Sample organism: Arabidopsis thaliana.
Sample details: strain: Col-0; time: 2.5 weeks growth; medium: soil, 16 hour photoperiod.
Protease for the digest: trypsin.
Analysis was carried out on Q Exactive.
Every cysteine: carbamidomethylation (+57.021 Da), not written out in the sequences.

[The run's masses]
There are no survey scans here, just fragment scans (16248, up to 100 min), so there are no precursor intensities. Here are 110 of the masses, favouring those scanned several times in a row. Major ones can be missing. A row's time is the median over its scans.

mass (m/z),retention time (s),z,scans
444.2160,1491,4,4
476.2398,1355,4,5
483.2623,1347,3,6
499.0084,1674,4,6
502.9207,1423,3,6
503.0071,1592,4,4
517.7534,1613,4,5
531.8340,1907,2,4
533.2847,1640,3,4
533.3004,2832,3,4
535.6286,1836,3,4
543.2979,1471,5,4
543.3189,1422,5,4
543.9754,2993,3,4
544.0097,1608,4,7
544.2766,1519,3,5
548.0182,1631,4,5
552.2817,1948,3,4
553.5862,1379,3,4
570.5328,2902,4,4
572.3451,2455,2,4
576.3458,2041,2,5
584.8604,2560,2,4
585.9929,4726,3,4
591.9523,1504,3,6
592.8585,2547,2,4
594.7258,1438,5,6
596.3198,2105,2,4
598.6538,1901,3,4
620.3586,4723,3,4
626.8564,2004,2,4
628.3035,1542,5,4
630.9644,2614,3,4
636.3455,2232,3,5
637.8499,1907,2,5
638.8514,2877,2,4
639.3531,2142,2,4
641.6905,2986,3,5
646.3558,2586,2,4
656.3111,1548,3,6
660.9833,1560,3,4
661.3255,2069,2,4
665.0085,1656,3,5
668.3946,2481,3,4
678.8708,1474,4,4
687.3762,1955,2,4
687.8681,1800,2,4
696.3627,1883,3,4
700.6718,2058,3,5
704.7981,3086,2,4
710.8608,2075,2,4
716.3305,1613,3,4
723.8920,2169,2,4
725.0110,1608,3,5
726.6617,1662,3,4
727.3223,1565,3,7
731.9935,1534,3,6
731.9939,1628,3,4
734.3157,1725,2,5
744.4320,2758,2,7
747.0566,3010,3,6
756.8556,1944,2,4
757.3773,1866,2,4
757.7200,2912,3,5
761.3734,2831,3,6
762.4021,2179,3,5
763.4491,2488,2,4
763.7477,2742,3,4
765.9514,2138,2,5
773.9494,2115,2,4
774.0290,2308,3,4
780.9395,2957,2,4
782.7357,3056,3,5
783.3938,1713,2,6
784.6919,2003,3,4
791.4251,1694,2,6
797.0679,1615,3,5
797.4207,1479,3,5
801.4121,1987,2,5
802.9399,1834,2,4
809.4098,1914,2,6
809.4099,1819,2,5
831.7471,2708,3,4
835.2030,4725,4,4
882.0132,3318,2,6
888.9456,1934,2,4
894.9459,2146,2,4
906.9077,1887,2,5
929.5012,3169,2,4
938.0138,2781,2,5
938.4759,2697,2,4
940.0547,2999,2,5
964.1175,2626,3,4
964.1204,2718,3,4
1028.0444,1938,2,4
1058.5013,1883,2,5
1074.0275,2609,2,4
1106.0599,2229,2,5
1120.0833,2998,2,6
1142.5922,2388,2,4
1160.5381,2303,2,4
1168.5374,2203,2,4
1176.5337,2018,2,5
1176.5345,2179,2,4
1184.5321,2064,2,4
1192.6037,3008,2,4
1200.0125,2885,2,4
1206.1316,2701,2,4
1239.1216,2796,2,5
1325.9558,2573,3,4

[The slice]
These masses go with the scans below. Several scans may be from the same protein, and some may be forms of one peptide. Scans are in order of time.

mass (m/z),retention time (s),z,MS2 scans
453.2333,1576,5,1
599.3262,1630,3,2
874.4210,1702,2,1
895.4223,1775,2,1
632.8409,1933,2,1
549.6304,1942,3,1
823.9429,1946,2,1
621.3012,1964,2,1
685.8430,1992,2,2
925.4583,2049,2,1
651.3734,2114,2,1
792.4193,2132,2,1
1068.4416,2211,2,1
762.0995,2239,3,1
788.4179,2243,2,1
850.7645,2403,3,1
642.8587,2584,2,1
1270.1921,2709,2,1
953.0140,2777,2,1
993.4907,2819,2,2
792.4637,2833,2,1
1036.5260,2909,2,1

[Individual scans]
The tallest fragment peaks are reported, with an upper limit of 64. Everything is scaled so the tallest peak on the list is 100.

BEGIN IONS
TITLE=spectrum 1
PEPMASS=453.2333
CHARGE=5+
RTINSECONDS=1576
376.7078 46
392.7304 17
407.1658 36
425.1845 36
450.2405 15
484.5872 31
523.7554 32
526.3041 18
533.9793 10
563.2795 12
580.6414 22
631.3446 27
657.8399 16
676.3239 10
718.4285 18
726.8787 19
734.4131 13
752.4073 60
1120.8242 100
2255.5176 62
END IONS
Call: HDATVSTVHAFTKDPEHITR (0.90)
Fragment ions:
- y6^2, 376.71
- b4-H2O, 407.17
- b4, 425.18
- y12^3, 484.59
- y4, 526.30
- y11^2, 657.84
- y6, 752.41

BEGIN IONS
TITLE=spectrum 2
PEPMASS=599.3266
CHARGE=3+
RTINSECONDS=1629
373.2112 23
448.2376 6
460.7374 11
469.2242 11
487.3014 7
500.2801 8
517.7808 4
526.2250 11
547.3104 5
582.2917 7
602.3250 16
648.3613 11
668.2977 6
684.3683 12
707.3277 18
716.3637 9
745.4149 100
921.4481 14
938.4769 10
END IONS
Call: QNKVPQENIPTVTAEK (0.90)
Fragment ions:
- y7^2, 373.21
- b8-H2O^2, 460.74
- y5, 547.31
- PQENI internal, 582.29
- y6, 648.36
- y7, 745.41
- b8-NH3, 921.45
- b8, 938.48

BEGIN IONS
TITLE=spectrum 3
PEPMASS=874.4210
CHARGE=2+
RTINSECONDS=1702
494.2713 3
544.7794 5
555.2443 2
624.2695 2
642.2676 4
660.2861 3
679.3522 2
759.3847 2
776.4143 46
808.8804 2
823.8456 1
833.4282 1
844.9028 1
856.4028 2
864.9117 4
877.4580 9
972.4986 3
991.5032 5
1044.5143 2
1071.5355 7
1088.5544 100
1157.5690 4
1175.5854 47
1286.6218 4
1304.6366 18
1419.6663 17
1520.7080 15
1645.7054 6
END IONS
Call: LNTDESPNTPGQYGVR (0.99)
Fragment ions:
- y4, 494.27
- y10^2, 544.78
- b5-H2O, 555.24
- b6-H2O, 642.27
- b6, 660.29
- y6, 679.35
- y7-NH3, 759.38
- y7, 776.41
- y15-H2O^2, 808.88
- y8, 877.46
- y9, 991.50
- y10-NH3, 1071.54
- y10, 1088.55
- y11-H2O, 1157.57
- y11, 1175.59
- y12-H2O, 1286.62
- y12, 1304.64
- y13, 1419.67
- y14, 1520.71

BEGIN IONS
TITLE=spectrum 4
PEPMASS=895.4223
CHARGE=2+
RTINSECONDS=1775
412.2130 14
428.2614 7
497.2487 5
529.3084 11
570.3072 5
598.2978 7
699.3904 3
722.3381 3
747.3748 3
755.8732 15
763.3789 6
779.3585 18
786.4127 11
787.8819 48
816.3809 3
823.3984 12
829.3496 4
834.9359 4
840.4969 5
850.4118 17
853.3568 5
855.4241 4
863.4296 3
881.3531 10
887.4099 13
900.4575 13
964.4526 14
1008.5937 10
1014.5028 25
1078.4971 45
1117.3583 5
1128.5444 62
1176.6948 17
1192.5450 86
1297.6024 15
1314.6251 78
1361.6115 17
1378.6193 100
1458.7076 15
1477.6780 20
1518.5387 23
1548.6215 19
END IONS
Call: SGAPVWNNNSSM(ox)TVGPR (0.99)
Fragment ions:
- b5, 412.21
- y4, 428.26
- PVWN internal, 497.25
- y5, 529.31
- a6, 570.31
- b6, 598.30
- y14-CH4SO^2, 755.87
- y7, 763.38
- y14-NH3^2, 779.36
- y8-CH4SO, 786.41
- y14^2, 787.88
- y15^2, 823.40
- y8, 850.41
- y9-CH4SO, 900.46
- y9, 964.45
- y10-CH4SO, 1014.50
- y10, 1078.50
- y11-CH4SO, 1128.54
- y11, 1192.55
- y12-CH4SO, 1314.63
- y12-NH3, 1361.61
- y12, 1378.62
- y13, 1477.68

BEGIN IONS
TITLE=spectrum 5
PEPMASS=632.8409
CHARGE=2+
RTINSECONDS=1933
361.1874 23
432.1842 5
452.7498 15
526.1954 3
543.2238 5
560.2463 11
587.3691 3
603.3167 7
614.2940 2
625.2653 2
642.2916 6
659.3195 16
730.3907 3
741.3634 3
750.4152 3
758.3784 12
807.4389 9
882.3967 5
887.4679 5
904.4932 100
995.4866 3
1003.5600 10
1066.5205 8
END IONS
Call: NFVPGYNQVVK (0.90)
Fragment ions:
- b3, 361.19
- y8^2, 452.75
- PGYNQ internal, 560.25
- PGYNQV internal, 659.32
- y6, 750.42
- y7, 807.44
- y8-NH3, 887.47
- y8, 904.49
- y9, 1003.56

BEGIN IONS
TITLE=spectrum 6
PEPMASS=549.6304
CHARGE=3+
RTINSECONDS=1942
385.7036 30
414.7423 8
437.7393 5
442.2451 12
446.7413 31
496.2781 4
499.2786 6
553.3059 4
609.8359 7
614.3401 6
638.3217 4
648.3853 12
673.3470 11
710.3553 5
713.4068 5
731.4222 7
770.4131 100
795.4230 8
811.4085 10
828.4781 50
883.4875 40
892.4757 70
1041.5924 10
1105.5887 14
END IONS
Call: NGSGLINVPM(ox)TFRPK (0.90)
Fragment ions:
- y7-CH4SO^2, 414.74
- y7-H2O^2, 437.74
- y7^2, 446.74
- y8^2, 496.28
- y10^2, 609.84
- y5, 648.39
- y6-CH4SO, 731.42
- y6, 795.42
- y7-CH4SO, 828.48
- y7, 892.48
- y9-CH4SO, 1041.59
- y9, 1105.59

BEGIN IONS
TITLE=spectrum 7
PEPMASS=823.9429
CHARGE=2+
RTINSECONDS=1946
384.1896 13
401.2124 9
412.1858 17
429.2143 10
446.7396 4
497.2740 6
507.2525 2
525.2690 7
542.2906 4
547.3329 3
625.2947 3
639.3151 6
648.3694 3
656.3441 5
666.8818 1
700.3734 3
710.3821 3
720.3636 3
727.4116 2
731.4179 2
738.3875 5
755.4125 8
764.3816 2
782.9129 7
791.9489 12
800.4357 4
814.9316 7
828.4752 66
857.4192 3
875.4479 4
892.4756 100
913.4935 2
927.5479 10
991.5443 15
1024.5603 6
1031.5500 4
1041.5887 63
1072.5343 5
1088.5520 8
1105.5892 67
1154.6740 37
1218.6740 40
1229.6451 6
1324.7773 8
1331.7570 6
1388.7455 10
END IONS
Same neutral mass as scan 6, in a different charge state and at about the same time. The peaks in common include that scan's y7, y7^2 and y9.
Call: NGSGLINVPM(ox)TFRPK (0.99)
Fragment ions:
- b5-NH3, 412.19
- b5, 429.21
- y7^2, 446.74
- b6-NH3, 525.27
- b6, 542.29
- y4, 547.33
- b7-NH3, 639.32
- b7, 656.34
- a8, 727.41
- b8-NH3, 738.39
- b8, 755.41
- precursor-H2O^2, 814.93
- y7-CH4SO, 828.48
- y7-NH3, 875.45
- y7, 892.48
- y8-CH4SO, 927.55
- y8, 991.54
- y9-CH4SO, 1041.59
- y9-NH3, 1088.55
- y9, 1105.59
- y10-CH4SO, 1154.67
- y10, 1218.67
- y12-CH4SO, 1324.78
- y11, 1331.76
- y12, 1388.75

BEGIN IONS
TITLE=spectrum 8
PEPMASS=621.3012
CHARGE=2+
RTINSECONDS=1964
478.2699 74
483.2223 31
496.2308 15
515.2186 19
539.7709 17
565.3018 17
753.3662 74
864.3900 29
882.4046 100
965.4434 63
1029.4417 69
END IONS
Call: VLM(ox)EMGSPFSK (0.99)
Fragment ions:
- y4, 478.27
- y9-CH4SO^2, 483.22
- y9^2, 515.22
- y5, 565.30
- y7, 753.37
- y8-H2O, 864.39
- y8, 882.40
- y9-CH4SO, 965.44
- y9, 1029.44

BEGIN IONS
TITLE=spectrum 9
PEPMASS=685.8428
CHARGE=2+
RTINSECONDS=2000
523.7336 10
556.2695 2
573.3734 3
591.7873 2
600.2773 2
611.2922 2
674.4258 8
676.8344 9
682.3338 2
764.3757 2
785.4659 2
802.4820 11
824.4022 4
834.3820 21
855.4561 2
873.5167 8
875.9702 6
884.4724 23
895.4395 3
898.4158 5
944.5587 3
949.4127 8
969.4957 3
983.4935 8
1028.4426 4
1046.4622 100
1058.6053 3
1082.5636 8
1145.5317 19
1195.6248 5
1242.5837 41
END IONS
Call: KPVPDFSFYDR (0.99)
Fragment ions:
- y8^2, 523.73
- y4, 600.28
- precursor-H2O^2, 676.83
- y6, 834.38
- y7, 949.41
- y8-H2O, 1028.44
- y8, 1046.46
- y9, 1145.53
- y10, 1242.58

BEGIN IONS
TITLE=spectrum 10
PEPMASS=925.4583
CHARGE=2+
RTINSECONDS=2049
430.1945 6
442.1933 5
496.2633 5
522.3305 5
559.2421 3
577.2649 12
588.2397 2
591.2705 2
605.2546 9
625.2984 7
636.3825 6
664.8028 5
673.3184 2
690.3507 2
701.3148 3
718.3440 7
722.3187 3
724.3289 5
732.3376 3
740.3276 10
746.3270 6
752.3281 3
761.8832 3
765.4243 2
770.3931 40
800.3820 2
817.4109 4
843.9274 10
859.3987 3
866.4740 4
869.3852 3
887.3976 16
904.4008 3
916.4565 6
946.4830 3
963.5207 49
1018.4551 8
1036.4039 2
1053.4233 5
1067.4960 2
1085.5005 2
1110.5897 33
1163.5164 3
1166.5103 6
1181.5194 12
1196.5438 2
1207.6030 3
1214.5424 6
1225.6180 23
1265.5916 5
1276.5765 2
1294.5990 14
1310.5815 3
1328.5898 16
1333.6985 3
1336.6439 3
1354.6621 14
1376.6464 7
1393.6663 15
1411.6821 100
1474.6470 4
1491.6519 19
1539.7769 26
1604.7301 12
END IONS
Call: YFKGEDFPTENYIVK (0.99)
Fragment ions:
- KGED internal, 430.19
- PTEN internal, 442.19
- b4, 496.26
- y4, 522.33
- b5, 625.30
- b11^2, 664.80
- PTENYI internal, 718.34
- b6-H2O, 722.32
- b6, 740.33
- b12^2, 746.33
- y13-NH3^2, 761.88
- y6, 765.42
- y13^2, 770.39
- y14^2, 843.93
- a7, 859.40
- y7, 866.47
- b7-H2O, 869.39
- b7, 887.40
- precursor-H2O^2, 916.46
- y8, 963.52
- b9-H2O, 1067.50
- b9, 1085.50
- y9, 1110.59
- b10-H2O, 1196.54
- y10-H2O, 1207.60
- b10, 1214.54
- y10, 1225.62
- b11-H2O, 1310.58
- b11, 1328.59
- y11-H2O, 1336.64
- y11, 1354.66
- y12-H2O, 1393.67
- y12, 1411.68
- b12, 1491.65
- y13, 1539.78
- b13, 1604.73

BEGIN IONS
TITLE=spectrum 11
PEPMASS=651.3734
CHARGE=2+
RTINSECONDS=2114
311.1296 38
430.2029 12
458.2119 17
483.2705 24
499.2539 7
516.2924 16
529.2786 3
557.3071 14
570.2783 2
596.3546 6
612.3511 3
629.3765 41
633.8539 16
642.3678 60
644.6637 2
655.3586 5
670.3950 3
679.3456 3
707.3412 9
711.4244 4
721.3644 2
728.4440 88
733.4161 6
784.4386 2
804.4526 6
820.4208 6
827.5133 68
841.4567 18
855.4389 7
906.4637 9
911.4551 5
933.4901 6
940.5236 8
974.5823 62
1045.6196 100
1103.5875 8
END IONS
Call: QQAFVVINNLR (0.99)
Fragment ions:
- y4, 516.29
- y5-NH3, 612.35
- y5, 629.38
- precursor-H2O^2, 642.37
- b6-H2O, 655.36
- y6-NH3, 711.42
- y6, 728.44
- y7, 827.51
- y8, 974.58
- y9, 1045.62

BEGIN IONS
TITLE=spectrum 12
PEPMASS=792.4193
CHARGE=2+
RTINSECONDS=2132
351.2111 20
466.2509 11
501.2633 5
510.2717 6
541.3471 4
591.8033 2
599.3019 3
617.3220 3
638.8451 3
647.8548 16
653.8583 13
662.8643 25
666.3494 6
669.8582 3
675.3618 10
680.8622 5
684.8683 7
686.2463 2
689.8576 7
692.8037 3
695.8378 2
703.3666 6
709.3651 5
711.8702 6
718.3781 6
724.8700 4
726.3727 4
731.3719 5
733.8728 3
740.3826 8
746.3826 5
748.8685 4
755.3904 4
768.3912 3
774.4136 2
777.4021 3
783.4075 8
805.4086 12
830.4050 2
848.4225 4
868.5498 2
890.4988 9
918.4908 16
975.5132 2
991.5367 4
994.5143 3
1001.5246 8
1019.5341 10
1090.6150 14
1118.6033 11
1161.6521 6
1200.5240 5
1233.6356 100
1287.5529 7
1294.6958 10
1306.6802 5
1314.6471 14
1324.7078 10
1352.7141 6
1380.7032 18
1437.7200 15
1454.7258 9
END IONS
Call: LRPYSGMITVDFGK (0.99)
Fragment ions:
- b9-H2O^2, 501.26
- b9^2, 510.27
- b11^2, 617.32
- y6, 666.35
- precursor-H2O^2, 783.41
- b7, 805.41
- a8, 890.50
- b8, 918.49
- b9-H2O, 1001.52
- b9, 1019.53
- a10, 1090.62
- b10, 1118.60
- b11, 1233.64
- y12, 1314.65
- a12, 1352.71
- b12, 1380.70
- b13, 1437.72

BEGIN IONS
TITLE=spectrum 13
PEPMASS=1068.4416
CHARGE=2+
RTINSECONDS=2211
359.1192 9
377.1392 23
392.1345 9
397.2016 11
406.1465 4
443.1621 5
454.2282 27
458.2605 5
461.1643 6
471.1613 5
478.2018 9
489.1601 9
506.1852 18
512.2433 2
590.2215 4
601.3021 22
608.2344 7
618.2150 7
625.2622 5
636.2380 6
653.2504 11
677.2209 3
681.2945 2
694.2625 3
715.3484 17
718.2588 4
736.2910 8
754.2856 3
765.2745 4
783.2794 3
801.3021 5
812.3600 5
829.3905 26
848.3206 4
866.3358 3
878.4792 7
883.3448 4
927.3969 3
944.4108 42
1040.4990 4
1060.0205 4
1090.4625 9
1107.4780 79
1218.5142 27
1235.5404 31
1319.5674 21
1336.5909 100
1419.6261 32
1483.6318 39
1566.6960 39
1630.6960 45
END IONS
Call: FNDEFM(ox)TQYDNNFGYSK (0.99)
Fragment ions:
- NDE internal, 359.12
- b3, 377.14
- y3, 397.20
- y4, 454.23
- b4-NH3, 489.16
- b4, 506.19
- y5, 601.30
- a5, 625.26
- b5-NH3, 636.24
- b5, 653.25
- y6, 715.35
- b6-NH3, 783.28
- y7-NH3, 812.36
- y7, 829.39
- b7-H2O, 883.34
- y8-NH3, 927.40
- y8, 944.41
- y9-NH3, 1090.46
- y9, 1107.48
- y10-NH3, 1218.51
- y10, 1235.54
- y11-NH3, 1319.57
- y11, 1336.59
- y12-CH4SO, 1419.63
- y12, 1483.63
- y13-CH4SO, 1566.70
- y13, 1630.70

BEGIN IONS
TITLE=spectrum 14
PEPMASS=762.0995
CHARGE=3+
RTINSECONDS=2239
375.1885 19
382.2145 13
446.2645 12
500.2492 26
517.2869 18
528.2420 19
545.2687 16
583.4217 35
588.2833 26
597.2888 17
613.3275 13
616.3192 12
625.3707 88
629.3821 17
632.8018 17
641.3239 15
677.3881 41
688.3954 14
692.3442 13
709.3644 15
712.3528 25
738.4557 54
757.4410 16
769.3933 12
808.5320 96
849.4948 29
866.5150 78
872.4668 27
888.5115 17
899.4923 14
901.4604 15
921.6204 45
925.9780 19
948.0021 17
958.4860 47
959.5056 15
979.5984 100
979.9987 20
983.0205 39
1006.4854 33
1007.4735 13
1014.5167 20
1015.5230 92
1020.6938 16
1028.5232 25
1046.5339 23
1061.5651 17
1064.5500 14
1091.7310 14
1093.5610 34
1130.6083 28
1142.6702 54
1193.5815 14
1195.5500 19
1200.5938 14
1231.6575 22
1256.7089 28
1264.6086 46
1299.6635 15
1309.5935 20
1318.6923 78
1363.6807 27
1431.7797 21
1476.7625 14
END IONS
Call: VRPYIQDSSM(ox)AVLPQPILLK (0.99)
Fragment ions:
- y5, 583.42
- b10-H2O^2, 588.28
- b10^2, 597.29
- b5, 629.38
- b11^2, 632.80
- b6, 757.44
- y7, 808.53
- b7, 872.47
- y8, 921.62
- b17-NH3^2, 948.00
- b8, 959.51
- y9, 1020.69
- b9-H2O, 1028.52
- b9, 1046.53
- y10, 1091.73
- b10, 1193.58
- b11, 1264.61
- b12, 1363.68
- b13, 1476.76
Probable second peptide in the scan: VGVAGVM(ox)SHISTGGGASLELLEGK/3 at m/z 762.40, with y4 446.26, y6 688.40, y8 888.51, y12 1130.61, y13 1231.66, y14 1318.69, y15 1431.78

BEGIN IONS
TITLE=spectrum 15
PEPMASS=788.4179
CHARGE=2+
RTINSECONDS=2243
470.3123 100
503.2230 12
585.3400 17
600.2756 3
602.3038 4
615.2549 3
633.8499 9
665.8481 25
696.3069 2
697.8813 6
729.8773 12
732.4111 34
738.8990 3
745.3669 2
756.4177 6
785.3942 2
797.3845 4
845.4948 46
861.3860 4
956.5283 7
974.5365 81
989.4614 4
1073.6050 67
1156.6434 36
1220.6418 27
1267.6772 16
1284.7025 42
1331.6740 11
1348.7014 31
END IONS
Call: VQQM(ox)VELFDPVVR (0.99)
Fragment ions:
- y4, 470.31
- y5, 585.34
- b5, 602.30
- y11-H2O^2, 665.85
- y12-H2O^2, 729.88
- y6, 732.41
- precursor-CH4SO^2, 756.42
- y7, 845.49
- y8-H2O, 956.53
- y8, 974.54
- y9, 1073.61
- y10-CH4SO, 1156.64
- y10, 1220.64
- y11-CH4SO, 1284.70
- y11-NH3, 1331.67
- y11, 1348.70

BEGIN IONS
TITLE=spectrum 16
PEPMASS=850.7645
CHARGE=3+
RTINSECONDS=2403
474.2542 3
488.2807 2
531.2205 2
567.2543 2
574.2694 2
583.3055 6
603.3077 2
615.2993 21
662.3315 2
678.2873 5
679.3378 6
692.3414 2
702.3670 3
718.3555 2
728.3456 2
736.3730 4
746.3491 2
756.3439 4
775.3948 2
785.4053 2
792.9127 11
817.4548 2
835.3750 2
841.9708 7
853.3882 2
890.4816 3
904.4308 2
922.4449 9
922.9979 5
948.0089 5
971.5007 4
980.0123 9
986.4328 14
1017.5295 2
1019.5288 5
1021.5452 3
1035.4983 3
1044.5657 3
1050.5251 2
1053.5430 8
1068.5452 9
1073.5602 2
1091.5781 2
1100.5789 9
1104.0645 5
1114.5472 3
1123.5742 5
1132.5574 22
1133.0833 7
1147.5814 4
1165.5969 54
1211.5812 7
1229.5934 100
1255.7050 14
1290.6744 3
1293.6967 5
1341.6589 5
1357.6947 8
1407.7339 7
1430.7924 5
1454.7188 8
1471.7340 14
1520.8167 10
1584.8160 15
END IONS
Call: ASQGTFNFILNKPPWM(ox)VETEPK (0.99)
Fragment ions:
- y4, 474.25
- b6-H2O, 574.27
- y10-CH4SO^2, 583.31
- y5, 603.31
- y10^2, 615.30
- y11^2, 679.34
- y6, 702.37
- y12^2, 736.37
- PPWM(ox)VE internal, 756.34
- y7-CH4SO, 785.41
- y13^2, 792.91
- b8-H2O, 835.38
- b8, 853.39
- y15^2, 923.00
- y16-CH4SO^2, 948.01
- y16-NH3^2, 971.50
- y16^2, 980.01
- y17-CH4SO^2, 1021.55
- y8, 1035.50
- y17^2, 1053.54
- y9-CH4SO, 1068.55
- y19-CH4SO^2, 1100.58
- y18^2, 1104.06
- y9-H2O, 1114.55
- y19-H2O^2, 1123.57
- y19^2, 1132.56
- y10-CH4SO, 1165.60
- y10-H2O, 1211.58
- y10, 1229.59
- y11-CH4SO, 1293.70
- y11, 1357.69
- y12-CH4SO, 1407.73
- y12-NH3, 1454.72
- y12, 1471.73
- y13-CH4SO, 1520.82
- y13, 1584.82

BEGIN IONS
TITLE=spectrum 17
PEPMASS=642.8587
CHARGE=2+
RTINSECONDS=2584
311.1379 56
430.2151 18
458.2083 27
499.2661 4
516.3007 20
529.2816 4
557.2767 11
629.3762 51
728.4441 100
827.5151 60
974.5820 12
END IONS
Compared with scan 11, the neutral mass is about 17.03 Da lighter. Shared peaks include that scan's y4, y5, y6, y7 and y8.
Call: (pyro)-QQAFVVINNLR (0.90)
Fragment ions:
- b3, 311.14
- b4, 458.21
- y4-NH3, 499.27
- y4, 516.30
- a5, 529.28
- b5, 557.28
- y5, 629.38
- y6, 728.44
- y7, 827.52
- y8, 974.58

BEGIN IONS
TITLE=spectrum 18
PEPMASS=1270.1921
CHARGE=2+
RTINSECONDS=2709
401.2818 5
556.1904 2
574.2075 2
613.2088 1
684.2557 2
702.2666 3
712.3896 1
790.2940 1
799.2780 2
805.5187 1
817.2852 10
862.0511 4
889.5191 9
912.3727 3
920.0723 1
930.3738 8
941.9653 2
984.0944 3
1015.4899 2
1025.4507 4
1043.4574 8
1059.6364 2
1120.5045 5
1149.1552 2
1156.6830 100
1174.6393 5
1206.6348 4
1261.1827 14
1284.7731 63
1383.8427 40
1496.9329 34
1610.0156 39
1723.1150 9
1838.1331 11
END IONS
Call: EDEAEGADILLVKPGLPYLDIIR (0.99)
Fragment ions:
- y3, 401.28
- b5-H2O, 556.19
- b5, 574.21
- b6-H2O, 613.21
- b7-H2O, 684.26
- b7, 702.27
- b8-H2O, 799.28
- y14^2, 805.52
- b8, 817.29
- y15^2, 862.05
- y7, 889.52
- b9-H2O, 912.37
- b9, 930.37
- b10-H2O, 1025.45
- b10, 1043.46
- y9, 1059.64
- y10, 1156.68
- b22-NH3^2, 1174.64
- precursor-H2O^2, 1261.18
- y11, 1284.77
- y12, 1383.84
- y13, 1496.93
- y14, 1610.02
- y15, 1723.12
- y16, 1838.13

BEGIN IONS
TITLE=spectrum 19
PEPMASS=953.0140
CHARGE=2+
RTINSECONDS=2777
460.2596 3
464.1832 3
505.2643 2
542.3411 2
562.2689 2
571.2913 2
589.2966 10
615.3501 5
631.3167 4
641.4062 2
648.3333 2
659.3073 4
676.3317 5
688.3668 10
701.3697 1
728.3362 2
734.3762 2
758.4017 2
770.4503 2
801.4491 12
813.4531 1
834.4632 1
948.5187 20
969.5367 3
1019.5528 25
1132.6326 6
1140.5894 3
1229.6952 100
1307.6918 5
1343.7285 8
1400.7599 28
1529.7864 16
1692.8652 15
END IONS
Call: LVYEGNPLAFLVEQAGGK (0.99)
Fragment ions:
- b4, 505.26
- y6-H2O, 571.29
- y6, 589.30
- y12^2, 615.35
- PLAFLV internal, 641.41
- a6, 648.33
- b6-NH3, 659.31
- b6, 676.33
- y7, 688.37
- y8, 801.45
- y9, 948.52
- y10, 1019.55
- y11, 1132.63
- y12, 1229.70
- y13, 1343.73
- y14, 1400.76
- y15, 1529.79
- y16, 1692.87

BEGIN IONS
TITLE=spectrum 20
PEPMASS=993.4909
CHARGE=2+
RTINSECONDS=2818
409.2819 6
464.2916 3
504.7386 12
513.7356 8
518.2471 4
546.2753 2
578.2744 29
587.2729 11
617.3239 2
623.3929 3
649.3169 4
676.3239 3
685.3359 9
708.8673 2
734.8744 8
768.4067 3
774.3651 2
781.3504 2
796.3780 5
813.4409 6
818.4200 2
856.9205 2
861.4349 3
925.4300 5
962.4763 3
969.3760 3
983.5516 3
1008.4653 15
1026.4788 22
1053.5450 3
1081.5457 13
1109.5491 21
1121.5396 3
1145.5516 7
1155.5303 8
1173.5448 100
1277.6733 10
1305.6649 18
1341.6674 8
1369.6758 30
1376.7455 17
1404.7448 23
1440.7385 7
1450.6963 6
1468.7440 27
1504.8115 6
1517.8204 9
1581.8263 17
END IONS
Call: no confident match

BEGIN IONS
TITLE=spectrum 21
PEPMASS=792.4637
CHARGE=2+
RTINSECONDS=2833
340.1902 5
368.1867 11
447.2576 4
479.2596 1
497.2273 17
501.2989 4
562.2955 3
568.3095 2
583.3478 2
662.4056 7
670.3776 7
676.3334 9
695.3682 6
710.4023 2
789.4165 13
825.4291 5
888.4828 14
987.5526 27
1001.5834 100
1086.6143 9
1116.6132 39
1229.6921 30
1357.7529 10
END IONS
Call: ILQLDPLELNIFR (0.90)
Fragment ions:
- PLE internal, 340.19
- y8^2, 501.30
- b5, 583.35
- y5, 662.41
- y11-H2O^2, 670.38
- y8, 1001.58
- y9, 1116.61
- y10, 1229.69
- y11, 1357.75

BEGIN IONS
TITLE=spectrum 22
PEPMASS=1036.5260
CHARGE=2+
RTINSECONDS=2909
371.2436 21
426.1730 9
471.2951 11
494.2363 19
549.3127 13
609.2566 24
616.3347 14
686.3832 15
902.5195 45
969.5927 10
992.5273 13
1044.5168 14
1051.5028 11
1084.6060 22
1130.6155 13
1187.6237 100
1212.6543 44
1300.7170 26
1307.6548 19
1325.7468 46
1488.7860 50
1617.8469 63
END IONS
Call: NPGWEYLQDALVSIDPVR (0.90)
Fragment ions:
- y3, 371.24
- y6, 686.38
- y10, 1084.61
- y11, 1212.65
- y12, 1325.75
- y13, 1488.79
- y14, 1617.85

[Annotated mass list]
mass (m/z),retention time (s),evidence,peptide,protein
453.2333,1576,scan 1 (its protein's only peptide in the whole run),HDATVSTVHAFTKDPEHITR,FOLD1 (rests on one peptide)
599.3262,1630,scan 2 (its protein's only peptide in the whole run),QNKVPQENIPTVTAEK,AT3g04650/F7O18_13 (Q9SR09) (rests on one peptide)
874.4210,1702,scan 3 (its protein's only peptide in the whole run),LNTDESPNTPGQYGVR,TRXM2 (rests on one peptide)
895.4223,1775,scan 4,SGAPVWNNNSSM(ox)TVGPR,CAT2
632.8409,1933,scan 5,NFVPGYNQVVK,FDH1
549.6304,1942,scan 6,NGSGLINVPM(ox)TFRPK,hypothetical protein (A0A7G2EKA0)
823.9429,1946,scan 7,NGSGLINVPM(ox)TFRPK,hypothetical protein (A0A7G2EKA0)
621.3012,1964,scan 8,VLM(ox)EMGSPFSK,GGAT1
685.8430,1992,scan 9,KPVPDFSFYDR,APS1
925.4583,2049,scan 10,YFKGEDFPTENYIVK,FDH1
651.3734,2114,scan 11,QQAFVVINNLR,PER12
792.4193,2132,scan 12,LRPYSGMITVDFGK,At1g50450/F11F12_20 (Q94BZ0)
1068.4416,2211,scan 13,FNDEFM(ox)TQYDNNFGYSK,GGAT1
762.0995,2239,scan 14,VRPYIQDSSM(ox)AVLPQPILLK,AtTam37 zinc finger domain-containing protein (Q9FN40)
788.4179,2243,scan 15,VQQM(ox)VELFDPVVR,At1g50450/F11F12_20 (Q94BZ0)
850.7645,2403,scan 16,ASQGTFNFILNKPPWM(ox)VETEPK,At1g50450/F11F12_20 (Q94BZ0)
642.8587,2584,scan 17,(pyro)-QQAFVVINNLR,PER12
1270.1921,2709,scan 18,EDEAEGADILLVKPGLPYLDIIR,HEMB1
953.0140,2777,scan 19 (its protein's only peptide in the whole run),LVYEGNPLAFLVEQAGGK,fructose-bisphosphatase (A0A1S5M0M6) (rests on one peptide)
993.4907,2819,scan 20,unknown,-
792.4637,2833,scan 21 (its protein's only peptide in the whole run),ILQLDPLELNIFR,ACH2 (rests on one peptide)
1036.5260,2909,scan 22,NPGWEYLQDALVSIDPVR,AtTam37 zinc finger domain-containing protein (Q9FN40)

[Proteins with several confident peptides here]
- Scans 5 and 10: 2 peptides of Formate dehydrogenase, chloroplastic/mitochondrial (FDH1, Q9S7E4). These scans cover residues 170-180 and 361-375 of its 384 residues.
- Scans 8 and 13: 2 peptides of Glutamate--glyoxylate aminotransferase 1 (GGAT1, Q9LR30). These scans cover residues 269-279 and 464-480 of its 481 residues.
- Scans 12, 15 and 16: 3 peptides of At1g50450/F11F12_20 (At1g50450, Q94BZ0). These scans cover residues 236-249, 309-321 and 399-420 of its 428 residues.
- Scans 14 and 22: 2 peptides of AtTam37 zinc finger domain-containing protein (Q9FN40). These scans cover residues 309-326 and 424-443 of its 475 residues.